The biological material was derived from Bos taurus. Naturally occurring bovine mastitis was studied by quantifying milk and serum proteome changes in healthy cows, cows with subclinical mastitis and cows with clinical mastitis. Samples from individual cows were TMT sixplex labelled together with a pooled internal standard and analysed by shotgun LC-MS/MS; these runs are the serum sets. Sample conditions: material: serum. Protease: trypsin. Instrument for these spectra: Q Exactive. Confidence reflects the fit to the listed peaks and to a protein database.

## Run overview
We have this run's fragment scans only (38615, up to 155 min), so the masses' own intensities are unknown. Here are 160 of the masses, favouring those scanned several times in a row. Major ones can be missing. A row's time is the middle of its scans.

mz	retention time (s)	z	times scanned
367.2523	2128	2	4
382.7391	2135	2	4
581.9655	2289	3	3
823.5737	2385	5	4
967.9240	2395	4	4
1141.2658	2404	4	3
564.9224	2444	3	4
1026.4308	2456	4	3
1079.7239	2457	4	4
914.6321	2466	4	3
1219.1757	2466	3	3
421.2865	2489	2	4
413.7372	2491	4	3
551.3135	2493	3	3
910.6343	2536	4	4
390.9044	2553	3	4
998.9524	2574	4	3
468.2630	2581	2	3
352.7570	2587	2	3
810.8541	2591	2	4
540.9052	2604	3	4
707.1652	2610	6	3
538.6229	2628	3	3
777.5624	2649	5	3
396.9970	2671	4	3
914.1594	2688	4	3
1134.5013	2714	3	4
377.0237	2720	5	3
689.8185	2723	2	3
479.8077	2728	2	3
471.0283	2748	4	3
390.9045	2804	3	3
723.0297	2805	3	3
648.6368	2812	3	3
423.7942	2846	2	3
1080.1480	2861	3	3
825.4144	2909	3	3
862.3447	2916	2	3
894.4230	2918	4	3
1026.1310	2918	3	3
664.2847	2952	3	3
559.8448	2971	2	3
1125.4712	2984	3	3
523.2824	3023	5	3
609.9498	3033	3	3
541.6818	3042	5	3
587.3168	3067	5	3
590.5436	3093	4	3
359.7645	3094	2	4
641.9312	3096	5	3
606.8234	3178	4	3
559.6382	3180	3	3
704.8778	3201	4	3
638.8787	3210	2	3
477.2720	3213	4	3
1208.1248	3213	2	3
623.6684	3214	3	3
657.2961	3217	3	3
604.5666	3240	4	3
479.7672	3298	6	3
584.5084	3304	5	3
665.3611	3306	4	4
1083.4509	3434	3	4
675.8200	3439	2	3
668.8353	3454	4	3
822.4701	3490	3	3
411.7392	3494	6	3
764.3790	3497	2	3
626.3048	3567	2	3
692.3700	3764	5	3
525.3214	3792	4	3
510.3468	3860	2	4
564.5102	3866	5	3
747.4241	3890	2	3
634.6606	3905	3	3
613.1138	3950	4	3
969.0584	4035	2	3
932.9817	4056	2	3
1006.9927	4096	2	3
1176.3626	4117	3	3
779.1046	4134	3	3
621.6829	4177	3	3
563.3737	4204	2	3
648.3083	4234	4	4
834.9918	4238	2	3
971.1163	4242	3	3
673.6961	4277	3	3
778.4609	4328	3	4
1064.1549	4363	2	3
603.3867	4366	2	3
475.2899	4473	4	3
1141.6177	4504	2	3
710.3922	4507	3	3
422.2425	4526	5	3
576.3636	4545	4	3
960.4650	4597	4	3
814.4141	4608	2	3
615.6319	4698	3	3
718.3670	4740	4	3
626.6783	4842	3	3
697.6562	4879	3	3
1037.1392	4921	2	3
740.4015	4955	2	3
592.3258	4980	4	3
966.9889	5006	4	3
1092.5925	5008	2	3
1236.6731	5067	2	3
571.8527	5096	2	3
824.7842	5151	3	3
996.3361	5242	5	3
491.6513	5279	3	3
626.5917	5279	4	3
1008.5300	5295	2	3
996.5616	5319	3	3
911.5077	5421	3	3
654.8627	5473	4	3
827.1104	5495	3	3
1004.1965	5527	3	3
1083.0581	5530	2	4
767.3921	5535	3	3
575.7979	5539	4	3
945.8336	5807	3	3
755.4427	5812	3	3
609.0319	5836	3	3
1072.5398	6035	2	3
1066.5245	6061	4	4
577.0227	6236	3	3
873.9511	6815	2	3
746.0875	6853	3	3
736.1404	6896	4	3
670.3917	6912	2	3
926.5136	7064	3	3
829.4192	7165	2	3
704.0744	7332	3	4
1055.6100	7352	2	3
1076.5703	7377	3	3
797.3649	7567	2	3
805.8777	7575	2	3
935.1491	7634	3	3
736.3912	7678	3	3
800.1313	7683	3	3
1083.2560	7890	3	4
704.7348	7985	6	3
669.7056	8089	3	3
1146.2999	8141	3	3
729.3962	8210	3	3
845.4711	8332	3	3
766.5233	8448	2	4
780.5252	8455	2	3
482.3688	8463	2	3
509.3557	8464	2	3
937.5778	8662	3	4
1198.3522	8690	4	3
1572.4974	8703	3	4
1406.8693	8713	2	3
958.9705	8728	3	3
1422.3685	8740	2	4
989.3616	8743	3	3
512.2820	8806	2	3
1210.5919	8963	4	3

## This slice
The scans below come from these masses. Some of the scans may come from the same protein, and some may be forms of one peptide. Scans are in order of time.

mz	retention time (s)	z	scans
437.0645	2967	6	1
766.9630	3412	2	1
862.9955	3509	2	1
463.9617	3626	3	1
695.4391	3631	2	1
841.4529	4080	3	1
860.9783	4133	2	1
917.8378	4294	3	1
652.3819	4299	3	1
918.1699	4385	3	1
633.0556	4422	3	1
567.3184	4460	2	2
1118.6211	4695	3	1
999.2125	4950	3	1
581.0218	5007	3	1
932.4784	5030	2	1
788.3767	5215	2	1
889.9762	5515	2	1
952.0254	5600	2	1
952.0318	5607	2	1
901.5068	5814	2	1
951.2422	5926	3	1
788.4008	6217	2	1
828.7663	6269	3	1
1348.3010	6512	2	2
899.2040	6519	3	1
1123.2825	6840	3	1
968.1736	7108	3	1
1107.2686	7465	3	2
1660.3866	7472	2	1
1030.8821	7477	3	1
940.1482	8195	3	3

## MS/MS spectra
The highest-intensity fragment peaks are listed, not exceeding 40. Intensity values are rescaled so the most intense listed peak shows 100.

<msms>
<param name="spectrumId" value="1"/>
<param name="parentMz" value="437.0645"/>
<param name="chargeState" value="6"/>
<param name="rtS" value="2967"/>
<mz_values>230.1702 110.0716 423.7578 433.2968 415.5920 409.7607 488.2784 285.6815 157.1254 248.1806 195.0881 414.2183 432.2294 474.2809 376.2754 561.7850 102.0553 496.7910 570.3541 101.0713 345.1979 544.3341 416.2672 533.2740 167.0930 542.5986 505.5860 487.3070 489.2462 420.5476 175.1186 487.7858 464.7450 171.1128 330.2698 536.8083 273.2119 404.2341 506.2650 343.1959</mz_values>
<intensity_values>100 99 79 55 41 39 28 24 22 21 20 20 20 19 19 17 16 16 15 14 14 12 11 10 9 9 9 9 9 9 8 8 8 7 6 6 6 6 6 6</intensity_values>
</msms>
Candidates, best first:
#1 [TMT6plex]-DSGK[TMT6plex]EQGPTHGHGWDHGK[TMT6plex] - 99%
Source protein: Kininogen-1 (KNG1, P01044) (or a close relative)
Interpreted peaks:
- y1, 376.2754
- y2, 433.2968
- y3, 570.3541
- y3^2, 285.6815
- y4^2, 343.1959
- y6^2, 464.7450
- y7^2, 533.2740
- y8^2, 561.7850
- y9^3, 420.5476
- y12^3, 505.5860
- b1, 345.1979
- b2, 432.2294
- b3, 489.2462
- b4^2, 423.7578
- b5^2, 488.2784
- y2-NH3, 416.2672
- b2-H2O, 414.2183
- a2, 404.2341
- HG-CO internal, 167.0930
- HG internal, 195.0881
- K[TMT6plex]E internal, 487.3070
- imm(Q), 101.0713
- imm(E), 102.0553
- imm(H), 110.0716
- cleaved tag, 230.1702

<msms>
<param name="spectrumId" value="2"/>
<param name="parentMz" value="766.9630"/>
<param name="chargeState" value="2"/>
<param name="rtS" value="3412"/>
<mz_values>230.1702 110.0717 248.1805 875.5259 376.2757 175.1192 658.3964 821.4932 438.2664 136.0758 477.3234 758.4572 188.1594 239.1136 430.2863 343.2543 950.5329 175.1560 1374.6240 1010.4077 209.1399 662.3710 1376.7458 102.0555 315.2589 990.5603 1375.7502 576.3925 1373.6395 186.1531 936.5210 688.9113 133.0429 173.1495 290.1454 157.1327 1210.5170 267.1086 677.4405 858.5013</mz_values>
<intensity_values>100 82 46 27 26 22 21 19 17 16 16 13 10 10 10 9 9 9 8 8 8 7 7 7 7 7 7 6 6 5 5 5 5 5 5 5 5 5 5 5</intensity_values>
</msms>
Candidates, best first:
#1 [TMT6plex]-LSIN[Deamidated]TQNK[TMT6plex]R - 99%
Source protein: Complement C3 (C3, Q2UVX4)
Interpreted peaks:
- y1, 175.1192
- y5, 875.5259
- y5^2, 438.2664
- y6, 990.5603
- b1, 343.2543
- b2, 430.2863
- b4, 658.3964
- y5-NH3, 858.5013
- a1, 315.2589
- cleaved tag, 230.1702

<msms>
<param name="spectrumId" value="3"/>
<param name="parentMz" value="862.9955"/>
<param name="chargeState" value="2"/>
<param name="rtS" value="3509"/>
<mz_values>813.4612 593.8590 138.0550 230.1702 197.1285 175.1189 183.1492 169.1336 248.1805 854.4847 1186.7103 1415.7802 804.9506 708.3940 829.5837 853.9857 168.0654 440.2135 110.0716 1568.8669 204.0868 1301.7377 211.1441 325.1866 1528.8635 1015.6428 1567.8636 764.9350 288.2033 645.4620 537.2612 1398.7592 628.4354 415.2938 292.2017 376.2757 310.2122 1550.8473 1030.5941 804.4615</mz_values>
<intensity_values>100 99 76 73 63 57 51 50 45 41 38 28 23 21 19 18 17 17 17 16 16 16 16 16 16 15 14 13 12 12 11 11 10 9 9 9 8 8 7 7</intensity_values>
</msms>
Candidates, best first:
#1 VPINDGNGEAILK[TMT6plex]R - 99%
Source protein: Complement C3 (C3, Q2UVX4)
Interpreted peaks:
- y1, 175.1189
- y3, 645.4620
- y5, 829.5837
- y7, 1015.6428
- y9, 1186.7103
- y9^2, 593.8590
- y10, 1301.7377
- y11, 1415.7802
- y11^2, 708.3940
- y12, 1528.8635
- y12^2, 764.9350
- y13^2, 813.4612
- b2, 197.1285
- b3, 310.2122
- y3-NH3, 628.4354
- y11-NH3, 1398.7592
- y13-H2O^2, 804.4615
- y13-NH3^2, 804.9506
- b3-H2O, 292.2017
- a2, 169.1336
- p-H2O^2, 853.9857
- p-NH3^2, 854.4847
- PI-CO internal, 183.1492
- PI internal, 211.1441
- PIN internal, 325.1866
- PIND internal, 440.2135
- cleaved tag, 230.1702

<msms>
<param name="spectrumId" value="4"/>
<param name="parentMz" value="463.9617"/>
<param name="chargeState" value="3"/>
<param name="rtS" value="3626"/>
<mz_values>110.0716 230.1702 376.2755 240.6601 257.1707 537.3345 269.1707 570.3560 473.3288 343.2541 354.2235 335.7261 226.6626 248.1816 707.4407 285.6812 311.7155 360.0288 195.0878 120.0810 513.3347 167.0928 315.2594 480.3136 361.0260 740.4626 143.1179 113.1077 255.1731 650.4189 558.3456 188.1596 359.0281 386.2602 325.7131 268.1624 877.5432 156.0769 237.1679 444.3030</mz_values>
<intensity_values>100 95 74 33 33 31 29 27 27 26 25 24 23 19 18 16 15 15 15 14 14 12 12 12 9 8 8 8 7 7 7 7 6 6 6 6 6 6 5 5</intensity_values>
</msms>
Candidates, best first:
#1 [TMT6plex]-LHGLGLGHK[TMT6plex] - 99%
Source protein: Kininogen-1 (KNG1, P01044) (or a close relative)
Interpreted peaks:
- y1, 376.2755
- y2, 513.3347
- y2^2, 257.1707
- y3, 570.3560
- y3^2, 285.6812
- y5, 740.4626
- b1, 343.2541
- b2, 480.3136
- b2^2, 240.6601
- b3, 537.3345
- b3^2, 269.1707
- b4, 650.4189
- b4^2, 325.7131
- b5, 707.4407
- b5^2, 354.2235
- b7, 877.5432
- a1, 315.2594
- HG-CO internal, 167.0928
- HG internal, 195.0878
- imm(H), 110.0716
- cleaved tag, 230.1702

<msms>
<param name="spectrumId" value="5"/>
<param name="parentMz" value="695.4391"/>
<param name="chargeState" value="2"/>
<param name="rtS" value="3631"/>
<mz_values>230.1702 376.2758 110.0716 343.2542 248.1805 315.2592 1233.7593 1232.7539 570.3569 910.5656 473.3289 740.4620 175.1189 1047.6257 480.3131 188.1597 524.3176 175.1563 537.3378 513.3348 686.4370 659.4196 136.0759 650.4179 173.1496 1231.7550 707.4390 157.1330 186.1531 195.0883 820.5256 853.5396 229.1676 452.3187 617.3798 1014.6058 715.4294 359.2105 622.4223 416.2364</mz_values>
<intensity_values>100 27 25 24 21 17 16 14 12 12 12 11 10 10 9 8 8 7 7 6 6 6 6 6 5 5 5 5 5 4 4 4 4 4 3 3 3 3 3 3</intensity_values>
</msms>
The same neutral mass as scan 4, in a different charge state and at about the same time. Shared peaks include that scan's b2, b3, b4, b5, y1, y2, y3 and y5.
Candidates, best first:
#1 [TMT6plex]-LHGLGLGHK[TMT6plex] - 99%
Source protein: Kininogen-1 (KNG1, P01044) (or a close relative)
Interpreted peaks:
- y1, 376.2758
- y2, 513.3348
- y3, 570.3569
- y5, 740.4620
- y6, 853.5396
- y7, 910.5656
- y8, 1047.6257
- y8^2, 524.3176
- b1, 343.2542
- b2, 480.3131
- b3, 537.3378
- b4, 650.4179
- b5, 707.4390
- b6, 820.5256
- b8, 1014.6058
- a1, 315.2592
- a2, 452.3187
- a4, 622.4223
- p-H2O^2, 686.4370
- HG internal, 195.0883
- imm(H), 110.0716
- cleaved tag, 230.1702

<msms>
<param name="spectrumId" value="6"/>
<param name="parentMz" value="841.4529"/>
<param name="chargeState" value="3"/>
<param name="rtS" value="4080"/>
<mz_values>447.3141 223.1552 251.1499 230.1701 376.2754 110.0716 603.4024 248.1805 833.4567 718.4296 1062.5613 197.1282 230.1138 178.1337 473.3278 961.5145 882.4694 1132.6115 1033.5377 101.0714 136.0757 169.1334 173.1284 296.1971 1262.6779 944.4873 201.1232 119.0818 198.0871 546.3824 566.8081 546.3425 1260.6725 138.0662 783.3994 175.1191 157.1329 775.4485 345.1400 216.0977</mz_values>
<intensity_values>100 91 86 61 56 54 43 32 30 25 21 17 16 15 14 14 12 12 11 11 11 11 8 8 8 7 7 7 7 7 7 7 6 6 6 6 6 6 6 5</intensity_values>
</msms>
Candidates, best first:
#1 HIPVVTQGSNVQSLTQDDGVAK[TMT6plex] - 99%
Source protein: Complement C3 (C3, Q2UVX4)
Interpreted peaks:
- y1, 376.2754
- y2, 447.3141
- y3, 546.3824
- y4, 603.4024
- y5, 718.4296
- y6, 833.4567
- y7, 961.5145
- y8, 1062.5613
- y10, 1262.6779
- b2, 251.1499
- b5, 546.3425
- b7, 775.4485
- b10, 1033.5377
- b11, 1132.6115
- b11^2, 566.8081
- b12, 1260.6725
- y7-NH3, 944.4873
- a2, 223.1552
- PV-CO internal, 169.1334
- VT-CO internal, 173.1284
- PV internal, 197.1282
- QS-H2O internal, 198.0871
- VT internal, 201.1232
- QS internal, 216.0977
- TQ internal, 230.1138
- PVV internal, 296.1971
- TQD internal, 345.1400
- imm(Q), 101.0714
- imm(H), 110.0716
- cleaved tag, 230.1701

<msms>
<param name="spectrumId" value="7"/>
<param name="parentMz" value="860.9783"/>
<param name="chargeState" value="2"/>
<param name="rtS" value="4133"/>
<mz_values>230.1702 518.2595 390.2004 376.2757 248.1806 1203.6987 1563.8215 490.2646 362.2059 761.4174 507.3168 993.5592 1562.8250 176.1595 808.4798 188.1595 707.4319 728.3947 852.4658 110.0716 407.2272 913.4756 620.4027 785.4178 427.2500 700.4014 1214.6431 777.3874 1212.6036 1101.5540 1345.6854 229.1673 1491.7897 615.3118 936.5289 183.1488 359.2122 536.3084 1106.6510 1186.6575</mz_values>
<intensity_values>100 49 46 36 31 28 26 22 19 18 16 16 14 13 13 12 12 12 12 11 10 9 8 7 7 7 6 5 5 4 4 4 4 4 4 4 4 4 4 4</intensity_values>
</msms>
Candidates, best first:
#1 [TMT6plex]-C[Carbamidomethyl]QPLGQTSLMK[TMT6plex] - 99%
Source protein: Kininogen-1 (KNG1, P01044) (or a close relative)
Interpreted peaks:
- y1, 376.2757
- y2, 507.3168
- y3, 620.4027
- y4, 707.4319
- y5, 808.4798
- y7, 993.5592
- y8, 1106.6510
- y9, 1203.6987
- b1, 390.2004
- b2, 518.2595
- b3, 615.3118
- b4, 728.3947
- b5, 785.4178
- b6, 913.4756
- b8, 1101.5540
- b9, 1214.6431
- b10, 1345.6854
- a1, 362.2059
- a2, 490.2646
- a4, 700.4014
- p-NH3^2, 852.4658
- cleaved tag, 230.1702

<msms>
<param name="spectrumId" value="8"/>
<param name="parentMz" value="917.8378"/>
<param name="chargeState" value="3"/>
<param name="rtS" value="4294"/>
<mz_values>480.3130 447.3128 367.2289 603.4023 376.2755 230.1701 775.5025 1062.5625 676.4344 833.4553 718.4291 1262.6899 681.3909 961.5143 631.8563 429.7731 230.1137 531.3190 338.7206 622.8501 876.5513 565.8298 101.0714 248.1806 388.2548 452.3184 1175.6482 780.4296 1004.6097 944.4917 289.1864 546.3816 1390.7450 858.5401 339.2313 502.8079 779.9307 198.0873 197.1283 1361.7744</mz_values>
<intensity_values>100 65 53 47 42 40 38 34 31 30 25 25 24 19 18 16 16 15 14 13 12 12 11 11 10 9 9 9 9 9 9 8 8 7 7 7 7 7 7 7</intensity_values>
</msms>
Relative to scan 6, this peptide measures about 229.15 Da heavier. Recurring here: that scan's y1, y2, y3, y4, y5, y6, y7 and y8. Shifted by that mass, divided by the ion's charge: that scan's b2 to 480.3130, b5 to 775.5025, b7 to 1004.6097, b11 to 1361.7744, b11^2 to 681.3909.
Candidates, best first:
#1 [TMT6plex]-HIPVVTQGSNVQSLTQDDGVAK[TMT6plex] - 99%
Source protein: Complement C3 (C3, Q2UVX4)
Interpreted peaks:
- y1, 376.2755
- y2, 447.3128
- y3, 546.3816
- y4, 603.4023
- y5, 718.4291
- y6, 833.4553
- y7, 961.5143
- y8, 1062.5625
- y9, 1175.6482
- y11, 1390.7450
- b1, 367.2289
- b2, 480.3130
- b3^2, 289.1864
- b4, 676.4344
- b4^2, 338.7206
- b5, 775.5025
- b5^2, 388.2548
- b6, 876.5513
- b7, 1004.6097
- b7^2, 502.8079
- b8^2, 531.3190
- b10^2, 631.8563
- b11, 1361.7744
- b11^2, 681.3909
- y7-NH3, 944.4917
- b6-H2O, 858.5401
- b6-H2O^2, 429.7731
- b9-H2O^2, 565.8298
- b10-H2O^2, 622.8501
- b13-H2O^2, 779.9307
- b13-NH3^2, 780.4296
- a1, 339.2313
- a2, 452.3184
- PV internal, 197.1283
- TQ internal, 230.1137
- imm(Q), 101.0714
- cleaved tag, 230.1701

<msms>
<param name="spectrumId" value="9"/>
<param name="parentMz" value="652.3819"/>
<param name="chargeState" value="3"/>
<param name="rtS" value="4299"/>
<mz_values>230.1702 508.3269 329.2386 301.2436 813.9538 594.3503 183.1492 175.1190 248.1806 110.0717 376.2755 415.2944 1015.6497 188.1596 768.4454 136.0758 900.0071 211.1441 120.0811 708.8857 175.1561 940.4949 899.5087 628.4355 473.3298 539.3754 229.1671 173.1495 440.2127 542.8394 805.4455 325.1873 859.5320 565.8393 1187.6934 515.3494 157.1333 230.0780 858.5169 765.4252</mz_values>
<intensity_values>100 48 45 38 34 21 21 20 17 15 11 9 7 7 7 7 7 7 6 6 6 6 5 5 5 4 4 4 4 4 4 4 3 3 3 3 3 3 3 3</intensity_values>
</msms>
Candidates, best first:
#1 [TMT6plex]-VPINDGN[Deamidated]GEAILK[TMT6plex]R - 99%
Source protein: Complement C3 (C3, Q2UVX4)
Interpreted peaks:
- y1, 175.1190
- y5^2, 415.2944
- y7, 1015.6497
- y7^2, 508.3269
- y8^2, 565.8393
- y9, 1187.6934
- y9^2, 594.3503
- y11^2, 708.8857
- y12^2, 765.4252
- y13^2, 813.9538
- b1, 329.2386
- b3, 539.3754
- b5, 768.4454
- b7, 940.4949
- y2-NH3, 515.3494
- y3-NH3, 628.4355
- y13-NH3^2, 805.4455
- a1, 301.2436
- PI-CO internal, 183.1492
- PI internal, 211.1441
- ND internal, 230.0780
- PIN internal, 325.1873
- PIND internal, 440.2127
- cleaved tag, 230.1702

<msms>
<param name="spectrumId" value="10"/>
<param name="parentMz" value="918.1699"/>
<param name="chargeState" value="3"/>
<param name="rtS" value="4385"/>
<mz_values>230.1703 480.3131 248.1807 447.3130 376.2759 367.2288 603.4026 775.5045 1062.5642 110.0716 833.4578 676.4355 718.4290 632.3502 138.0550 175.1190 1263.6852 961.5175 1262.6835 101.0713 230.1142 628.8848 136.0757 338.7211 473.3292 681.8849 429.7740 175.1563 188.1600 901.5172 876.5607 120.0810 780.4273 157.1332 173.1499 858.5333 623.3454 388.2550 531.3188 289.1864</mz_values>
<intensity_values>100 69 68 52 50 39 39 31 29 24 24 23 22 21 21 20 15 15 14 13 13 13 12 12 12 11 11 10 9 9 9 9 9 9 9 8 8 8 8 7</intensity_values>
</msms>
Compared with scan 8, the neutral mass is about 1.00 Da heavier. The peaks in common include scan 8's b8^2, y1, y2, y4, y5, y6, y7 and y8. Moved by the same mass, divided by the ion's charge: scan 8's b10^2 to 632.3502, b11^2 to 681.8849.
Candidates, best first:
#1 [TMT6plex]-HIPVVTQGSN[Deamidated]VQSLTQDDGVAK[TMT6plex] - 95%
Source protein: Complement C3 (C3, Q2UVX4)
Interpreted peaks:
- y1, 376.2759
- y2, 447.3130
- y4, 603.4026
- y5, 718.4290
- y6, 833.4578
- y7, 961.5175
- y8, 1062.5642
- y10, 1262.6835
- b1, 367.2288
- b2, 480.3131
- b3^2, 289.1864
- b4, 676.4355
- b4^2, 338.7211
- b5, 775.5045
- b5^2, 388.2550
- b8^2, 531.3188
- b10, 1263.6852
- b10^2, 632.3502
- b11^2, 681.8849
- b6-H2O, 858.5333
- b6-H2O^2, 429.7740
- b10-H2O^2, 623.3454
- b13-H2O^2, 780.4273
- TQ internal, 230.1142
- imm(Q), 101.0713
- imm(H), 110.0716
- cleaved tag, 230.1703

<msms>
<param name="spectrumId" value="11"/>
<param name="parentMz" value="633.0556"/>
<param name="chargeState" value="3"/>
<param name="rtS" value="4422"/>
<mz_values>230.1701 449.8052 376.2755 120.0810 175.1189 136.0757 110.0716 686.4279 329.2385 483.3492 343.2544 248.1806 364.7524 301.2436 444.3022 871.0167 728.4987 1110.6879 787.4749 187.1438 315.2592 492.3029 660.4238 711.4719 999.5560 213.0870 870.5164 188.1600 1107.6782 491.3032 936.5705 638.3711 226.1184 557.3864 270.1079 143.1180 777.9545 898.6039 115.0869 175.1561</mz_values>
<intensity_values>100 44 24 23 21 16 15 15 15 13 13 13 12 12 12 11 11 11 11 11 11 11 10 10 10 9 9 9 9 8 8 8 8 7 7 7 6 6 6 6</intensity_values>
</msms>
Candidates, best first:
#1 [TMT6plex]-ITIETPDGIPVK[TMT6plex]R - 99%
Source protein: Complement C3 (C3, Q2UVX4)
Interpreted peaks:
- y1, 175.1189
- y4, 728.4987
- y4^2, 364.7524
- y6, 898.6039
- y6^2, 449.8052
- y8, 1110.6879
- y12^2, 777.9545
- b1, 343.2544
- b2, 444.3022
- b3, 557.3864
- b4, 686.4279
- b5, 787.4749
- b7, 999.5560
- y4-NH3, 711.4719
- a1, 315.2592
- PDG internal, 270.1079
- cleaved tag, 230.1701

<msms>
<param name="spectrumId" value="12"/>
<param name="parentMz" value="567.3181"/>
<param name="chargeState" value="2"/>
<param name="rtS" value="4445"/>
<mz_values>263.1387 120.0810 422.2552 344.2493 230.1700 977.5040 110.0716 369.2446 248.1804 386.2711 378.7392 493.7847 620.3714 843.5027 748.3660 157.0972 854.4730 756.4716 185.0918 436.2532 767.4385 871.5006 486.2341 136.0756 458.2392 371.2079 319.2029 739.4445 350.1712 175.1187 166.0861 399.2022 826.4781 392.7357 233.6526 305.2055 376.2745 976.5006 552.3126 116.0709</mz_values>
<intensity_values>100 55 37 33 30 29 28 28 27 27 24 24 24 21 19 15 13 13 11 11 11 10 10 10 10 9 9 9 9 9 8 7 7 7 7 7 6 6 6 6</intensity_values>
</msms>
Candidates, best first:
#1 [TMT6plex]-RPPGFSPF - 98%
Source protein: Kininogen-1 (KNG1, P01044) (or a close relative)
Interpreted peaks:
- y1, 166.0861
- y2, 263.1387
- y3, 350.1712
- y7, 748.3660
- b1, 386.2711
- b4^2, 319.2029
- b5^2, 392.7357
- b6, 871.5006
- b6^2, 436.2532
- b4-NH3, 620.3714
- b5-NH3, 767.4385
- b6-NH3, 854.4730
- a6, 843.5027
- SP-CO internal, 157.0972
- SP internal, 185.0918
- PPGF internal, 399.2022
- PPGFS internal, 486.2341
- imm(F), 120.0810
- cleaved tag, 230.1700

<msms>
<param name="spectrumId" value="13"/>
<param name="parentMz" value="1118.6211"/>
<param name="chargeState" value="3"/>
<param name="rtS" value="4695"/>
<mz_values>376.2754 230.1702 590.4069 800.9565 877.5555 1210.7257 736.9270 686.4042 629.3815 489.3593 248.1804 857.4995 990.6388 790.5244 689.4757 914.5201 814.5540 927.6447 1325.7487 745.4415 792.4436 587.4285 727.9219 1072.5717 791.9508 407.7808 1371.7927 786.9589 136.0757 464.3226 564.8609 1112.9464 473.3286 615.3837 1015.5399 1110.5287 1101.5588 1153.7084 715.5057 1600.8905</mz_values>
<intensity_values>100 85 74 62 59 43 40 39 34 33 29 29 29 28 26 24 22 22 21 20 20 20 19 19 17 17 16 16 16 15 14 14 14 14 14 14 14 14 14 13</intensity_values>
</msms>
Candidates, best first:
#1 [TMT6plex]-K[TMT6plex]QVLSNENTQLNSNN[Deamidated]GYLSTVTIK[TMT6plex] - 98%
Source protein: Complement C3 (C3, Q2UVX4)
Interpreted peaks:
- y1, 376.2754
- y2, 489.3593
- y3, 590.4069
- y4, 689.4757
- y5, 790.5244
- y6, 877.5555
- y7, 990.6388
- y8, 1153.7084
- y9, 1210.7257
- y10, 1325.7487
- b1, 587.4285
- b3, 814.5540
- b3^2, 407.7808
- b4, 927.6447
- b4^2, 464.3226
- b6^2, 564.8609
- b7^2, 629.3815
- b8, 1371.7927
- b8^2, 686.4042
- b9^2, 736.9270
- b10^2, 800.9565
- b11^2, 857.4995
- b12^2, 914.5201
- b15^2, 1072.5717
- b9-H2O^2, 727.9219
- b10-H2O^2, 791.9508
- b10-NH3^2, 792.4436
- p-NH3^3, 1112.9464
- imm(Y), 136.0757
- cleaved tag, 230.1702

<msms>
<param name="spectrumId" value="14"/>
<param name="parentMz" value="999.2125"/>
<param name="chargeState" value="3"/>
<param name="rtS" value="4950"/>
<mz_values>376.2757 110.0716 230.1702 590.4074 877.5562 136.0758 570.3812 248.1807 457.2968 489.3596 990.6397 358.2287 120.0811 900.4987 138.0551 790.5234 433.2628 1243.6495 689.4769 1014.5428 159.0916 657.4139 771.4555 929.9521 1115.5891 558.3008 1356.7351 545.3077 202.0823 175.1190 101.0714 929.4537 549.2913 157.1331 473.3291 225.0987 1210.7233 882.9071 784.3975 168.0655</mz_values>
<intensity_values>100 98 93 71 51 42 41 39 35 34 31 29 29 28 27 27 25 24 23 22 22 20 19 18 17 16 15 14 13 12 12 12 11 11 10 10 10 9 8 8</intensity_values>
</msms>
Relative to scan 13, this peptide measures about 358.23 Da lighter. Recurring here: that scan's y1, y2, y3, y4, y5, y6, y7 and y9.
Candidates, best first:
#1 [TMT6plex]-QVLSNENTQLNSNNGYLSTVTIK[TMT6plex] - 99%
Source protein: Complement C3 (C3, Q2UVX4)
Interpreted peaks:
- y1, 376.2757
- y2, 489.3596
- y3, 590.4074
- y4, 689.4769
- y5, 790.5234
- y6, 877.5562
- y7, 990.6397
- y9, 1210.7233
- b1, 358.2287
- b2, 457.2968
- b3, 570.3812
- b4, 657.4139
- b5, 771.4555
- b6, 900.4987
- b7, 1014.5428
- b8, 1115.5891
- b9, 1243.6495
- b10, 1356.7351
- SN internal, 202.0823
- imm(Q), 101.0714
- imm(Y), 136.0758
- cleaved tag, 230.1702

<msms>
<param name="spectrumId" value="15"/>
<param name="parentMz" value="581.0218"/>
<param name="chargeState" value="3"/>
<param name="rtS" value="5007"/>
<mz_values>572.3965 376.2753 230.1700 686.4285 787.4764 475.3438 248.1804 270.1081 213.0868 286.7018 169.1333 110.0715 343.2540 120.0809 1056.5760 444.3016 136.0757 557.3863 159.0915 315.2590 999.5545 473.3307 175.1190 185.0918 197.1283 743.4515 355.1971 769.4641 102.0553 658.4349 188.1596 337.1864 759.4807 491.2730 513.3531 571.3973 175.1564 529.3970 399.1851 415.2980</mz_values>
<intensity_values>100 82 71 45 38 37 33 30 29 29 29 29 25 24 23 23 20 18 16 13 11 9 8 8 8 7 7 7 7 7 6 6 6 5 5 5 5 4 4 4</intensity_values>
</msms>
Against scan 11, the neutral mass is about 156.10 Da lighter. Recurring here: scan 11's b1, b2, b3, b4, b5 and b7. Shifted by that mass, divided by the ion's charge: that scan's y4 to 572.3965 (y3 here), y4^2 to 286.7018 (y3^2 here).
Candidates, best first:
#1 [TMT6plex]-ITIETPDGIPVK[TMT6plex] - 99%
Source protein: Complement C3 (C3, Q2UVX4)
Interpreted peaks:
- y1, 376.2753
- y2, 475.3438
- y3, 572.3965
- y3^2, 286.7018
- b1, 343.2540
- b2, 444.3016
- b3, 557.3863
- b4, 686.4285
- b5, 787.4764
- b7, 999.5545
- b8, 1056.5760
- b5-H2O, 769.4641
- a1, 315.2590
- a4, 658.4349
- a5, 759.4807
- PV-CO internal, 169.1333
- PD-CO internal, 185.0918
- PV internal, 197.1283
- PD internal, 213.0868
- PDG internal, 270.1081
- imm(E), 102.0553
- cleaved tag, 230.1700

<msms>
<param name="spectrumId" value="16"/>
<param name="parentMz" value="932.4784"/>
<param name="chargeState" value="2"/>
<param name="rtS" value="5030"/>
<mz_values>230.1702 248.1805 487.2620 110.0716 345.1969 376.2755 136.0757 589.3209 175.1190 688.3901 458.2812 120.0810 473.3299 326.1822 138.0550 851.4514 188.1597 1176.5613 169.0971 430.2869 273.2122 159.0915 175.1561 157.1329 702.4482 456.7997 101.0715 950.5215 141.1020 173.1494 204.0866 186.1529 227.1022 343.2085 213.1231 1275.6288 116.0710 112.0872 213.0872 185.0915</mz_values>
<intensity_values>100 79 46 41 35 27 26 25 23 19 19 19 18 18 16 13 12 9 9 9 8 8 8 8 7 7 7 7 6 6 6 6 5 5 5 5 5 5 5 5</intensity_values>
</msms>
Candidates, best first:
#1 [TMT6plex]-DLMVYVTNPDGSPAR - 99%
Source protein: Complement C3 (C3, Q2UVX4)
Interpreted peaks:
- y1, 175.1190
- y3, 343.2085
- y5, 487.2620
- y11, 1176.5613
- y12, 1275.6288
- b1, 345.1969
- b2, 458.2812
- b3, 589.3209
- b4, 688.3901
- b5, 851.4514
- b6, 950.5215
- y3-NH3, 326.1822
- a2, 430.2869
- imm(R-NH3), 112.0872
- imm(Y), 136.0757
- cleaved tag, 230.1702

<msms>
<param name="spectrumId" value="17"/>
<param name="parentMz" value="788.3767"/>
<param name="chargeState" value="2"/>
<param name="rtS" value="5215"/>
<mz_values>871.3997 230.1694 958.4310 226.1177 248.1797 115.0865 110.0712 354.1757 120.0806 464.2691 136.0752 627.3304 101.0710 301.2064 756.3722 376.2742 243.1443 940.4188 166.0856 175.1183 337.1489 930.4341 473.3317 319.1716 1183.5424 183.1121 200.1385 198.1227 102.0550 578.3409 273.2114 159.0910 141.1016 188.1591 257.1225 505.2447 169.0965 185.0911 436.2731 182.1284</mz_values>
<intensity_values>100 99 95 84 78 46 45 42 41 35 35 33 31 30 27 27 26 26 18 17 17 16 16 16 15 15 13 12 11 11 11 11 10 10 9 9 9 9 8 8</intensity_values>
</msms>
Candidates, best first:
#1 [TMT6plex]-AYYEDSPQQVF - 99%
Source protein: Complement C3 (C3, Q2UVX4)
Interpreted peaks:
- y1, 166.0856
- b1, 301.2064
- b2, 464.2691
- b3, 627.3304
- b4, 756.3722
- b5, 871.3997
- b6, 958.4310
- b8, 1183.5424
- b6-H2O, 940.4188
- a1, 273.2114
- a2, 436.2731
- a6, 930.4341
- SP internal, 185.0911
- PQ-CO internal, 198.1227
- PQ internal, 226.1177
- QQ internal, 257.1225
- PQQ internal, 354.1757
- imm(Q), 101.0710
- imm(E), 102.0550
- imm(F), 120.0806
- imm(Y), 136.0752
- cleaved tag, 230.1694

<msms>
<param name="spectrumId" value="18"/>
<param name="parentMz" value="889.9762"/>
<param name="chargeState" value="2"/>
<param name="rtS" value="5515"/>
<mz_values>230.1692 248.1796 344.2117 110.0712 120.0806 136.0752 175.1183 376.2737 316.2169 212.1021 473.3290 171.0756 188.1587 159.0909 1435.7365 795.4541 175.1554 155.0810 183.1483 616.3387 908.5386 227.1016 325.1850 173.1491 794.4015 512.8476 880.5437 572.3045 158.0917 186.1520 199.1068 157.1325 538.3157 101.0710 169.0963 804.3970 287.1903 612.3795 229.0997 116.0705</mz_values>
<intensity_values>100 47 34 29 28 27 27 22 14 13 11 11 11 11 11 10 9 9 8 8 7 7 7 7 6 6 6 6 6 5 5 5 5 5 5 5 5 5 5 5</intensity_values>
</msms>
Candidates, best first:
#1 [TMT6plex]-NPMYSMITPNILR - 75%
#2 another sequence or form - 25%
Source protein: Complement C3 (C3, Q2UVX4), if the peptide is right
Interpreted peaks:
- y1, 175.1183
- y5, 612.3795
- y12, 1435.7365
- b1, 344.2117
- b3, 572.3045
- y1-NH3, 158.0917
- a1, 316.2169
- PNI internal, 325.1850
- imm(Y), 136.0752
- cleaved tag, 230.1692

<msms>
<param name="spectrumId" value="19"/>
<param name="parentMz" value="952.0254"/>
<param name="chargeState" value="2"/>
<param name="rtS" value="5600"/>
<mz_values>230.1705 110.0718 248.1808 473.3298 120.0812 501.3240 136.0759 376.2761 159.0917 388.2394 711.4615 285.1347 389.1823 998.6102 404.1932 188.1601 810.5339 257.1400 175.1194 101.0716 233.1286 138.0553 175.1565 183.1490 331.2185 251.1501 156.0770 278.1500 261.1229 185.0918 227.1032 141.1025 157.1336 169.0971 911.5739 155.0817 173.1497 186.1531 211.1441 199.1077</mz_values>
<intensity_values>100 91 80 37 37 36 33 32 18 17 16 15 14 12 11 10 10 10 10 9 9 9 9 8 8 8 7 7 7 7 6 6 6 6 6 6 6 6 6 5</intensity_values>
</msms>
Candidates, best first:
#1 [TMT6plex]-TGIPIVTSPYQIHFT - 99%
Source protein: Complement C3 (C3, Q2UVX4)
Interpreted peaks:
- y3, 404.1932
- b1, 331.2185
- b2, 388.2394
- b3, 501.3240
- b5, 711.4615
- b6, 810.5339
- b7, 911.5739
- b8, 998.6102
- a3, 473.3298
- IP-CO internal, 183.1490
- SP internal, 185.0918
- IP internal, 211.1441
- PY-CO internal, 233.1286
- IH internal, 251.1501
- HF-CO internal, 257.1400
- PY internal, 261.1229
- HF internal, 285.1347
- PYQ internal, 389.1823
- imm(Q), 101.0716
- imm(H), 110.0718
- imm(F), 120.0812
- imm(Y), 136.0759
- cleaved tag, 230.1705

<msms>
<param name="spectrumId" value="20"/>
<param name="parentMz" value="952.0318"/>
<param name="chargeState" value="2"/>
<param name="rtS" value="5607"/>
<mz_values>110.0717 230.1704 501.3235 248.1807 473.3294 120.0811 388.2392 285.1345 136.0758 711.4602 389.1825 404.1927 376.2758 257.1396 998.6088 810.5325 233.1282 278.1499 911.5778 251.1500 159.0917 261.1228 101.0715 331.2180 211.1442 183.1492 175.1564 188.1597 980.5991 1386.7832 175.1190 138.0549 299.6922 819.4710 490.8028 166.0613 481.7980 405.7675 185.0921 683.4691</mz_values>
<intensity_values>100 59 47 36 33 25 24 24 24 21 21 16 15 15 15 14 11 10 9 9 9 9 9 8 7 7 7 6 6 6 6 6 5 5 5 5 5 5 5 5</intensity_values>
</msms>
The same precursor as scan 19 and at about the same time. Recurring here: scan 19's b1, b2, b3, b5, b6, b7, b8 and y3.
Candidates, best first:
#1 [TMT6plex]-TGIPIVTSPYQIHFT - 99%
Source protein: Complement C3 (C3, Q2UVX4)
Interpreted peaks:
- y3, 404.1927
- b1, 331.2180
- b2, 388.2392
- b3, 501.3235
- b5, 711.4602
- b6, 810.5325
- b7, 911.5778
- b8, 998.6088
- b11, 1386.7832
- b8-H2O, 980.5991
- a3, 473.3294
- a5, 683.4691
- IP-CO internal, 183.1492
- SP internal, 185.0921
- IP internal, 211.1442
- PY-CO internal, 233.1282
- IH internal, 251.1500
- HF-CO internal, 257.1396
- PY internal, 261.1228
- HF internal, 285.1345
- PYQ internal, 389.1825
- imm(Q), 101.0715
- imm(H), 110.0717
- imm(F), 120.0811
- imm(Y), 136.0758
- cleaved tag, 230.1704

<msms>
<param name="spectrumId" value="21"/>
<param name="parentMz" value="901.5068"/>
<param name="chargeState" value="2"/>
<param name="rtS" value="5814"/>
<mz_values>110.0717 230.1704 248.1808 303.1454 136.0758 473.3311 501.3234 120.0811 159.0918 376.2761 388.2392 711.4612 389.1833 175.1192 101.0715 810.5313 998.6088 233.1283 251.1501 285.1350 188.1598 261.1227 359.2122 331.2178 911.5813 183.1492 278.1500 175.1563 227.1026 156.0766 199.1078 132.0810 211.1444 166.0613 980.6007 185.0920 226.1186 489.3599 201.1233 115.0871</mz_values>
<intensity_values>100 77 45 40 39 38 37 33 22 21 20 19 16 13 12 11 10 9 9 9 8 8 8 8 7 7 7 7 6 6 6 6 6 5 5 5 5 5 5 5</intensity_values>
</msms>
Against scan 19, this peptide measures about 101.04 Da lighter. Recurring here: that scan's b1, b2, b3, b5, b6, b7 and b8.
Candidates, best first:
#1 [TMT6plex]-TGIPIVTSPYQIHF - 99%
Source protein: Complement C3 (C3, Q2UVX4)
Interpreted peaks:
- y2, 303.1454
- b1, 331.2178
- b2, 388.2392
- b3, 501.3234
- b5, 711.4612
- b6, 810.5313
- b7, 911.5813
- b8, 998.6088
- y2-H2O, 285.1350
- b8-H2O, 980.6007
- a3, 473.3311
- IP-CO internal, 183.1492
- SP internal, 185.0920
- VT internal, 201.1233
- IP internal, 211.1444
- PY-CO internal, 233.1283
- IH internal, 251.1501
- PY internal, 261.1227
- PYQ internal, 389.1833
- imm(Q), 101.0715
- imm(H), 110.0717
- imm(F), 120.0811
- imm(Y), 136.0758
- cleaved tag, 230.1704

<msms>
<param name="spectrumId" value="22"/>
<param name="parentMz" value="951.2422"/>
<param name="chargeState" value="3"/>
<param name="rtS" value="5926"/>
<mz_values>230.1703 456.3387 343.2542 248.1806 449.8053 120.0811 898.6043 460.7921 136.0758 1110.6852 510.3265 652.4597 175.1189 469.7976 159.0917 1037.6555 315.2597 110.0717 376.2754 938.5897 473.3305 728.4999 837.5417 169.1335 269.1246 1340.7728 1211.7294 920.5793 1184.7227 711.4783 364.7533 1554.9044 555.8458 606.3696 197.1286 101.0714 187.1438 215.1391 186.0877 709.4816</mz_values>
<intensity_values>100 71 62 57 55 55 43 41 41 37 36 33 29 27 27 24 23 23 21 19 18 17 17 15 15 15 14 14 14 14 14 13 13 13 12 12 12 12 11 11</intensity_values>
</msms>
Relative to scan 11, the neutral mass is about 954.56 Da heavier. The peaks in common include scan 11's b1, y1, y4, y4^2, y6, y6^2 and y8.
Candidates, best first:
#1 [TMT6plex]-LLPVGQTVFITIETPDGIPVK[TMT6plex]R - 99%
Source protein: Complement C3 (C3, Q2UVX4)
Interpreted peaks:
- y1, 175.1189
- y4, 728.4999
- y4^2, 364.7533
- y6, 898.6043
- y6^2, 449.8053
- y8, 1110.6852
- y8^2, 555.8458
- y9, 1211.7294
- y9^2, 606.3696
- y10, 1340.7728
- y12, 1554.9044
- b1, 343.2542
- b2, 456.3387
- b4, 652.4597
- b5, 709.4816
- b6, 837.5417
- b7, 938.5897
- b8, 1037.6555
- b9, 1184.7227
- y4-NH3, 711.4783
- b7-H2O, 920.5793
- a1, 315.2597
- PV-CO internal, 169.1335
- GQ internal, 186.0877
- IT-CO internal, 187.1438
- PV internal, 197.1286
- IT internal, 215.1391
- imm(Q), 101.0714
- imm(F), 120.0811
- cleaved tag, 230.1703

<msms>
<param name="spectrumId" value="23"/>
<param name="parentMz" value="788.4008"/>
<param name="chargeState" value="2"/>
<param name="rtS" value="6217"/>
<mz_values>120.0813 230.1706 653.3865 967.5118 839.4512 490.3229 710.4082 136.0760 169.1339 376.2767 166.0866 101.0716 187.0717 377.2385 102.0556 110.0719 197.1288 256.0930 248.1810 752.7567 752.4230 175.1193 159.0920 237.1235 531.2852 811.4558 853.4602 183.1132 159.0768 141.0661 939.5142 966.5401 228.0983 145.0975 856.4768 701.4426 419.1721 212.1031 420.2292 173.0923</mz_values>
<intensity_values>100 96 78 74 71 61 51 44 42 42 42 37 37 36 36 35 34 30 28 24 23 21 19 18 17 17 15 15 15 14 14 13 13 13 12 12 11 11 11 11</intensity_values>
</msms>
Candidates, best first:
#1 [TMT6plex]-FLYGEQVDGTAF - 99%
Source protein: Complement C3 (C3, Q2UVX4)
Interpreted peaks:
- y1, 166.0866
- y2, 237.1235
- b1, 377.2385
- b2, 490.3229
- b3, 653.3865
- b4, 710.4082
- b5, 839.4512
- b6, 967.5118
- a5, 811.4558
- a6, 939.5142
- GT-H2O internal, 141.0661
- TA-CO internal, 145.0975
- GT internal, 159.0768
- TA internal, 173.0923
- GE internal, 187.0717
- imm(Q), 101.0716
- imm(E), 102.0556
- imm(F), 120.0813
- imm(Y), 136.0760
- cleaved tag, 230.1706

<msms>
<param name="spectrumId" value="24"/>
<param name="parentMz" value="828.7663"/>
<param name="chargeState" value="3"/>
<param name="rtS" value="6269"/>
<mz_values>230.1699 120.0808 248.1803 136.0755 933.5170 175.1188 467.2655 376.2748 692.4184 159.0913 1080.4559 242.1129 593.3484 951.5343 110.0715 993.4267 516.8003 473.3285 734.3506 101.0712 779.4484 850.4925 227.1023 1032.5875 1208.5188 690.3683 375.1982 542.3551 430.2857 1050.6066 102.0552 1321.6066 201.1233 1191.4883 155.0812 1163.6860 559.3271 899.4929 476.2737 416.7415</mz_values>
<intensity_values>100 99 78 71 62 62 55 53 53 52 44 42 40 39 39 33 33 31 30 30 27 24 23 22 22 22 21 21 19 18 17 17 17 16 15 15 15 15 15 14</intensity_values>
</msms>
Candidates, best first:
#1 [TMT6plex]-SIYVSATVILQSGSDMVEAER - 99%
Source protein: Complement C3 (C3, Q2UVX4)
Interpreted peaks:
- y1, 175.1188
- y3, 375.1982
- y6, 734.3506
- y9, 993.4267
- y10, 1080.4559
- y11, 1208.5188
- y12, 1321.6066
- b2, 430.2857
- b3, 593.3484
- b4, 692.4184
- b5, 779.4484
- b6, 850.4925
- b7, 951.5343
- b8, 1050.6066
- b9, 1163.6860
- y11-NH3, 1191.4883
- b7-H2O, 933.5170
- b8-H2O, 1032.5875
- TV internal, 201.1233
- imm(Q), 101.0712
- imm(E), 102.0552
- imm(Y), 136.0755
- cleaved tag, 230.1699

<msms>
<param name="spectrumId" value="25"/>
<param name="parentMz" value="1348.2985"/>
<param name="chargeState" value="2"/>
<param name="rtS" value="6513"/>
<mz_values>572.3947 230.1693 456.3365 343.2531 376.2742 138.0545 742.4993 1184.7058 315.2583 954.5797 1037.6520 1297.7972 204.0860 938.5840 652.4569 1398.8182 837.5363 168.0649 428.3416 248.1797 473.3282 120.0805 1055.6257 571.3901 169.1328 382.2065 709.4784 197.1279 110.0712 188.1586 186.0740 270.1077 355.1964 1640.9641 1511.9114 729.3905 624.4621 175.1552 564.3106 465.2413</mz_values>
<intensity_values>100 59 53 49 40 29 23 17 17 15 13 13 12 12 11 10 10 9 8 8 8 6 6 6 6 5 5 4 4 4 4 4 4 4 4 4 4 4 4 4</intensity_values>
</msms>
Against scan 22, the neutral mass is about 156.12 Da lighter. Shared peaks include scan 22's b1, b2, b4, b5, b6, b7 and b8. Moved by the same mass: scan 22's y6 to 742.4993 (y5 here), y8 to 954.5797 (y7 here), y9 to 1055.6257 (y8 here).
Candidates, best first:
#1 [TMT6plex]-LLPVGQTVFITIETPDGIPVK[TMT6plex] - 90%
Source protein: Complement C3 (C3, Q2UVX4)
Interpreted peaks:
- y1, 376.2742
- y3, 572.3947
- y5, 742.4993
- y7, 954.5797
- y8, 1055.6257
- b1, 343.2531
- b2, 456.3365
- b4, 652.4569
- b5, 709.4784
- b6, 837.5363
- b7, 938.5840
- b8, 1037.6520
- b10, 1297.7972
- b13, 1640.9641
- a1, 315.2583
- a2, 428.3416
- a4, 624.4621
- PV-CO internal, 169.1328
- PV internal, 197.1279
- PDG internal, 270.1077
- PVGQ internal, 382.2065
- imm(F), 120.0805
- cleaved tag, 230.1693

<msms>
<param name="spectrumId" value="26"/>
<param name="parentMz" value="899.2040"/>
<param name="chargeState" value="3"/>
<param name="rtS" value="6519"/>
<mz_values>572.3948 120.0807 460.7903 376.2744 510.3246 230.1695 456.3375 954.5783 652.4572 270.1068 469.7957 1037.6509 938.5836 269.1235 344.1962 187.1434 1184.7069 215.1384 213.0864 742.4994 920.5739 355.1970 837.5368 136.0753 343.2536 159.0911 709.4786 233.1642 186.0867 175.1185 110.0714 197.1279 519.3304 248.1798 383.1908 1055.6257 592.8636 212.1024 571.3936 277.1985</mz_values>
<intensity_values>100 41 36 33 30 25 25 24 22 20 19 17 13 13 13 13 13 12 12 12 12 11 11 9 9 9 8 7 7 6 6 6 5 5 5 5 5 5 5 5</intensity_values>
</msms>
Same neutral mass as scan 25, in a different charge state and at about the same time. The peaks in common include that scan's b6, b7, b8, y1, y3, y5, y7 and y8.
Candidates, best first:
#1 [TMT6plex]-LLPVGQTVFITIETPDGIPVK[TMT6plex] - 99%
Source protein: Complement C3 (C3, Q2UVX4)
Interpreted peaks:
- y1, 376.2744
- y3, 572.3948
- y5, 742.4994
- y7, 954.5783
- y8, 1055.6257
- b1, 343.2536
- b2, 456.3375
- b4, 652.4572
- b5, 709.4786
- b6, 837.5368
- b7, 938.5836
- b8, 1037.6509
- b7-H2O, 920.5739
- GQ internal, 186.0867
- IT-CO internal, 187.1434
- PV internal, 197.1279
- PD internal, 213.0864
- IT internal, 215.1384
- PDG internal, 270.1068
- PDGI internal, 383.1908
- imm(F), 120.0807
- cleaved tag, 230.1695

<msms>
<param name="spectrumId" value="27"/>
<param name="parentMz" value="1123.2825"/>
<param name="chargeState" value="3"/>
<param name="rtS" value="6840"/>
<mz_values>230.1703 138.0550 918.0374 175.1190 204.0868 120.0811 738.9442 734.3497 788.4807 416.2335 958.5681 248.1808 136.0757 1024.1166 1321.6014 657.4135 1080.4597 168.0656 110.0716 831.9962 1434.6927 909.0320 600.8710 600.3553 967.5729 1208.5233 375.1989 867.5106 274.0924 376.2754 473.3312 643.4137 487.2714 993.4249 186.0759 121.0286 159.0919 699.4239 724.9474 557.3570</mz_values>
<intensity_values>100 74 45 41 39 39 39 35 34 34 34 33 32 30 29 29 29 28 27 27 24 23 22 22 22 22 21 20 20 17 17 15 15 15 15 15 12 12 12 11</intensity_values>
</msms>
Relative to scan 24, the neutral mass is about 883.55 Da heavier. Shared peaks include that scan's y1, y3, y6, y9, y10, y11 and y12.
Candidates, best first:
#1 [TMT6plex]-ADALVGK[TMT6plex]SIYVSATVILQSGSDMVEAER - 99%
Source protein: Complement C3 (C3, Q2UVX4)
Interpreted peaks:
- y1, 175.1190
- y3, 375.1989
- y6, 734.3497
- y9, 993.4249
- y10, 1080.4597
- y11, 1208.5233
- y12, 1321.6014
- y13, 1434.6927
- b2, 416.2335
- b3, 487.2714
- b4, 600.3553
- b5, 699.4239
- b7^2, 557.3570
- b8^2, 600.8710
- b9^2, 657.4135
- b10^2, 738.9442
- b11^2, 788.4807
- b12^2, 831.9962
- b13^2, 867.5106
- b14^2, 918.0374
- b15^2, 967.5729
- b16^2, 1024.1166
- b14-H2O^2, 909.0320
- b15-H2O^2, 958.5681
- imm(Y), 136.0757
- cleaved tag, 230.1703

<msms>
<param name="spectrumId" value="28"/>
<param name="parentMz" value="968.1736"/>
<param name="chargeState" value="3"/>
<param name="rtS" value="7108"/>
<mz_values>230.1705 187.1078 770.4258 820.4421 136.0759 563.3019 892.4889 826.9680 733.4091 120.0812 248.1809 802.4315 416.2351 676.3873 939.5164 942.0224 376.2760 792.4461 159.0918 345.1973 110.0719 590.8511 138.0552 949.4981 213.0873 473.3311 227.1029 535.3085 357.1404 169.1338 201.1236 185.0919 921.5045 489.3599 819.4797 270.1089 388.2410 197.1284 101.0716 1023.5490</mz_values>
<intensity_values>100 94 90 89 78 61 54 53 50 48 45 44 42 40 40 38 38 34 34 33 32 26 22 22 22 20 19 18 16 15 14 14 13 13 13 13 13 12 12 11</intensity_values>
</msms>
Candidates, best first:
#1 [TMT6plex]-FFK[TMT6plex]PAMPFDLMVYVTNPDGSPA - 85%
#2 another sequence or form - 15%
Source protein: Complement C3 (C3, Q2UVX4)
Interpreted peaks:
- y2, 187.1078
- b6^2, 590.8511
- b9^2, 770.4258
- b10^2, 826.9680
- b11^2, 892.4889
- b12^2, 942.0224
- b13^2, 1023.5490
- PDG internal, 270.1089
- PDGS internal, 357.1404
- imm(F), 120.0812
- imm(Y), 136.0759
- cleaved tag, 230.1705

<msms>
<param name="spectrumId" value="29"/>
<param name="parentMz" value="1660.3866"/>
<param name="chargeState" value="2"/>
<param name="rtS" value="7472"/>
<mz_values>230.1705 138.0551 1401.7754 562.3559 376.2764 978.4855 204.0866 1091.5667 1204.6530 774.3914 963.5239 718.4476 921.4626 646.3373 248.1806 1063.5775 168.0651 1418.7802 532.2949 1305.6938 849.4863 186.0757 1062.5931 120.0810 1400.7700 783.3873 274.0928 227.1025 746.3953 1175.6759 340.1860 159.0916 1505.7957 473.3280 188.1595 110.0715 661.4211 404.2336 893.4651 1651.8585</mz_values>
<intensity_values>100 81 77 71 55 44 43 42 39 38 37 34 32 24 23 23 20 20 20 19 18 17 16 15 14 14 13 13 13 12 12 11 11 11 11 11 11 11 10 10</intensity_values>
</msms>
Candidates, best first:
#1 [TMT6plex]-SSQNQFGILTLSWNIPELVNMGVWK[TMT6plex] - 90%
Source protein: Complement C3 (C3, Q2UVX4)
Interpreted peaks:
- y1, 376.2764
- y2, 562.3559
- y3, 661.4211
- y4, 718.4476
- y5, 849.4863
- y6, 963.5239
- y7, 1062.5931
- y8, 1175.6759
- y10, 1401.7754
- b2, 404.2336
- b3, 532.2949
- b4, 646.3373
- b5, 774.3914
- b6, 921.4626
- b7, 978.4855
- b8, 1091.5667
- b9, 1204.6530
- b10, 1305.6938
- b11, 1418.7802
- b12, 1505.7957
- b11-H2O, 1400.7700
- a5, 746.3953
- a6, 893.4651
- a8, 1063.5775
- p-NH3^2, 1651.8585
- PE internal, 227.1025
- IPE internal, 340.1860
- imm(F), 120.0810
- imm(W), 159.0916
- cleaved tag, 230.1705

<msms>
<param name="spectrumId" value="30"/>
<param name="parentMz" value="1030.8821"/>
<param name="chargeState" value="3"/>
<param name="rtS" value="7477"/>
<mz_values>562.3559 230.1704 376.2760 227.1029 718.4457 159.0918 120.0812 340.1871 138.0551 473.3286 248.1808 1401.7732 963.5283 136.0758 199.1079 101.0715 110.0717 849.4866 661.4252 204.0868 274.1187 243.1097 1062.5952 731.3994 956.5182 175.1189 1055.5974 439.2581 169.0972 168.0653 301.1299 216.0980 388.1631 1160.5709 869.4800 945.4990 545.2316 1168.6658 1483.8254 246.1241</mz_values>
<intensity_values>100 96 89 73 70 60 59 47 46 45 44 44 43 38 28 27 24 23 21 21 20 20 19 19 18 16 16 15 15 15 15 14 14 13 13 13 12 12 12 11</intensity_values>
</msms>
Relative to scan 29, this peptide measures about 229.13 Da lighter. Shared peaks include scan 29's y1, y2, y3, y4, y5, y6, y7 and y10.
Candidates, best first:
#1 SSQNQFGILTLSWNIPELVNMGVWK[TMT6plex] - 90%
Source protein: Complement C3 (C3, Q2UVX4)
Interpreted peaks:
- y1, 376.2760
- y2, 562.3559
- y3, 661.4252
- y4, 718.4457
- y5, 849.4866
- y6, 963.5283
- y7, 1062.5952
- y10, 1401.7732
- b5, 545.2316
- PE-CO internal, 199.1079
- SQ internal, 216.0980
- PE internal, 227.1029
- QN internal, 243.1097
- SW-CO internal, 246.1241
- SW internal, 274.1187
- WN internal, 301.1299
- IPE internal, 340.1871
- SWN internal, 388.1631
- PELV internal, 439.2581
- imm(Q), 101.0715
- imm(F), 120.0812
- imm(W), 159.0918
- cleaved tag, 230.1704

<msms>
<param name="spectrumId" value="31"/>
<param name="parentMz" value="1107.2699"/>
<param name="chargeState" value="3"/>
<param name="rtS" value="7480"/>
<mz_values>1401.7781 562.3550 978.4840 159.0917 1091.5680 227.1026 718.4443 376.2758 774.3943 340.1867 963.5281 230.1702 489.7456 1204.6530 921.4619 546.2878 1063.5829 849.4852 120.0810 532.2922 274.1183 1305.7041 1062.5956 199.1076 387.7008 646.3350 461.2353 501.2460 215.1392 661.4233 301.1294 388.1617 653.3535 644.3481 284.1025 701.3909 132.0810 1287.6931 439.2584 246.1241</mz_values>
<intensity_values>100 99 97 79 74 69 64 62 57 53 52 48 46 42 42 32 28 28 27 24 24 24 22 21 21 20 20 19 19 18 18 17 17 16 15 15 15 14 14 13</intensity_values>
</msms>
Same neutral mass as scan 29, in a different charge state and at about the same time. Recurring here: scan 29's y1, y2, y3, y4, y5, y6, y7 and y10.
Candidates, best first:
#1 [TMT6plex]-SSQNQFGILTLSWNIPELVNMGVWK[TMT6plex] - 99%
Source protein: Complement C3 (C3, Q2UVX4)
Interpreted peaks:
- y1, 376.2758
- y2, 562.3550
- y3, 661.4233
- y4, 718.4443
- y5, 849.4852
- y6, 963.5281
- y7, 1062.5956
- y10, 1401.7781
- y10^2, 701.3909
- b3, 532.2922
- b4, 646.3350
- b5, 774.3943
- b6, 921.4619
- b7, 978.4840
- b8, 1091.5680
- b9, 1204.6530
- b10, 1305.7041
- y9-NH3^2, 644.3481
- b10-H2O, 1287.6931
- PE-CO internal, 199.1076
- LT internal, 215.1392
- PE internal, 227.1026
- SW-CO internal, 246.1241
- SW internal, 274.1183
- WN internal, 301.1294
- IPE internal, 340.1867
- SWN internal, 388.1617
- PELV internal, 439.2584
- LSWN internal, 501.2460
- imm(F), 120.0810
- imm(W), 159.0917
- cleaved tag, 230.1702

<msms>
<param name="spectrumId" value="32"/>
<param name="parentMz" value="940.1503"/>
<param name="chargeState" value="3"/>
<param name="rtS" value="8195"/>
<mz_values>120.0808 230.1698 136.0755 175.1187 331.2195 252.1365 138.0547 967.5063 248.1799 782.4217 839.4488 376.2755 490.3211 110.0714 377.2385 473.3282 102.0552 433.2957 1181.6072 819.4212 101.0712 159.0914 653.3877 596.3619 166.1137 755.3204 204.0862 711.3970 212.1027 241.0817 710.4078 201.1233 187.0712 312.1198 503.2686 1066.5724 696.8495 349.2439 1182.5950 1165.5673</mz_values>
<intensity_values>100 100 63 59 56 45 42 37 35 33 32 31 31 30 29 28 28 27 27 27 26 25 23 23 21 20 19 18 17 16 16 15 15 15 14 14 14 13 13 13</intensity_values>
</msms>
Compared with scan 23, the neutral mass is about 1242.64 Da heavier. Recurring here: scan 23's b1, b2, b3, b4, b5 and b6.
Candidates, best first:
#1 [TMT6plex]-FLYGEQVDGTAFVIFGVQDGDRR - 99%
Source protein: Complement C3 (C3, Q2UVX4)
Interpreted peaks:
- y1, 175.1187
- y2, 331.2195
- y2^2, 166.1137
- y4, 503.2686
- y4^2, 252.1365
- y15^2, 819.4212
- b1, 377.2385
- b2, 490.3211
- b3, 653.3877
- b4, 710.4078
- b5, 839.4488
- b6, 967.5063
- b7, 1066.5724
- b8, 1181.6072
- a1, 349.2439
- GE internal, 187.0712
- imm(Q), 101.0712
- imm(E), 102.0552
- imm(F), 120.0808
- imm(Y), 136.0755
- cleaved tag, 230.1698

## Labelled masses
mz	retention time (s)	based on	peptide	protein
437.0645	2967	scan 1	[TMT6plex]-DSGK[TMT6plex]EQGPTHGHGWDHGK[TMT6plex]	KNG1 (or a close relative)
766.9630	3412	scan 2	[TMT6plex]-LSIN[Deamidated]TQNK[TMT6plex]R	C3
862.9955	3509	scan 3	VPINDGNGEAILK[TMT6plex]R	C3
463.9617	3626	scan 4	[TMT6plex]-LHGLGLGHK[TMT6plex]	KNG1 (or a close relative)
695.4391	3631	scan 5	[TMT6plex]-LHGLGLGHK[TMT6plex]	KNG1 (or a close relative)
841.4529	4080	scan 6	HIPVVTQGSNVQSLTQDDGVAK[TMT6plex]	C3
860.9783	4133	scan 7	[TMT6plex]-C[Carbamidomethyl]QPLGQTSLMK[TMT6plex]	KNG1 (or a close relative)
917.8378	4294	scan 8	[TMT6plex]-HIPVVTQGSNVQSLTQDDGVAK[TMT6plex]	C3
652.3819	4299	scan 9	[TMT6plex]-VPINDGN[Deamidated]GEAILK[TMT6plex]R	C3
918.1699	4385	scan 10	[TMT6plex]-HIPVVTQGSN[Deamidated]VQSLTQDDGVAK[TMT6plex]	C3
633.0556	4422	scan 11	[TMT6plex]-ITIETPDGIPVK[TMT6plex]R	C3
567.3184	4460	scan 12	[TMT6plex]-RPPGFSPF	KNG1 (or a close relative)
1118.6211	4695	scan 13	[TMT6plex]-K[TMT6plex]QVLSNENTQLNSNN[Deamidated]GYLSTVTIK[TMT6plex]	C3
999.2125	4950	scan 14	[TMT6plex]-QVLSNENTQLNSNNGYLSTVTIK[TMT6plex]	C3
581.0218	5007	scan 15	[TMT6plex]-ITIETPDGIPVK[TMT6plex]	C3
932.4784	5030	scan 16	[TMT6plex]-DLMVYVTNPDGSPAR	C3
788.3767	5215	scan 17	[TMT6plex]-AYYEDSPQQVF	C3
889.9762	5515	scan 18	[TMT6plex]-NPMYSMITPNILR (uncertain)	C3, if the peptide is right
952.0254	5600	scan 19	[TMT6plex]-TGIPIVTSPYQIHFT	C3
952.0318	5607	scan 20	[TMT6plex]-TGIPIVTSPYQIHFT	C3
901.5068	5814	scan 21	[TMT6plex]-TGIPIVTSPYQIHF	C3
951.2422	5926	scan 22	[TMT6plex]-LLPVGQTVFITIETPDGIPVK[TMT6plex]R	C3
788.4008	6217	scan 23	[TMT6plex]-FLYGEQVDGTAF	C3
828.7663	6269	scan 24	[TMT6plex]-SIYVSATVILQSGSDMVEAER	C3
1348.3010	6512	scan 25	[TMT6plex]-LLPVGQTVFITIETPDGIPVK[TMT6plex]	C3
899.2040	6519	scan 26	[TMT6plex]-LLPVGQTVFITIETPDGIPVK[TMT6plex]	C3
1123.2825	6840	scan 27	[TMT6plex]-ADALVGK[TMT6plex]SIYVSATVILQSGSDMVEAER	C3
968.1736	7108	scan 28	[TMT6plex]-FFK[TMT6plex]PAMPFDLMVYVTNPDGSPA	C3
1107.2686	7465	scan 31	[TMT6plex]-SSQNQFGILTLSWNIPELVNMGVWK[TMT6plex]	C3
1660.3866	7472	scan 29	[TMT6plex]-SSQNQFGILTLSWNIPELVNMGVWK[TMT6plex]	C3
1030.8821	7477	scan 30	SSQNQFGILTLSWNIPELVNMGVWK[TMT6plex]	C3
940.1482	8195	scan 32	[TMT6plex]-FLYGEQVDGTAFVIFGVQDGDRR	C3

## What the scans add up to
- Scans 1, 4, 5, 7 and 12: 4 peptides of Kininogen-1 (KNG1, P01044). These scans cover residues 369-387, 417-434 and 438-446 of its 621 residues. Each could also come from a close relative.
- Scans 2, 3, 6, 8, 9, 10, 11, 13, 14, 15, 16, 17, 19, 20, 21, 22, 23, 24, 25, 26, 27, 28, 29, 30, 31 and 32: 19 peptides of Complement C3 (C3, Q2UVX4). These scans cover residues 66-89, 155-176, 180-204, 207-217, 258-280, 290-303, 315-357 and 362-415 of its 1661 residues. Scan 18 may belong here too.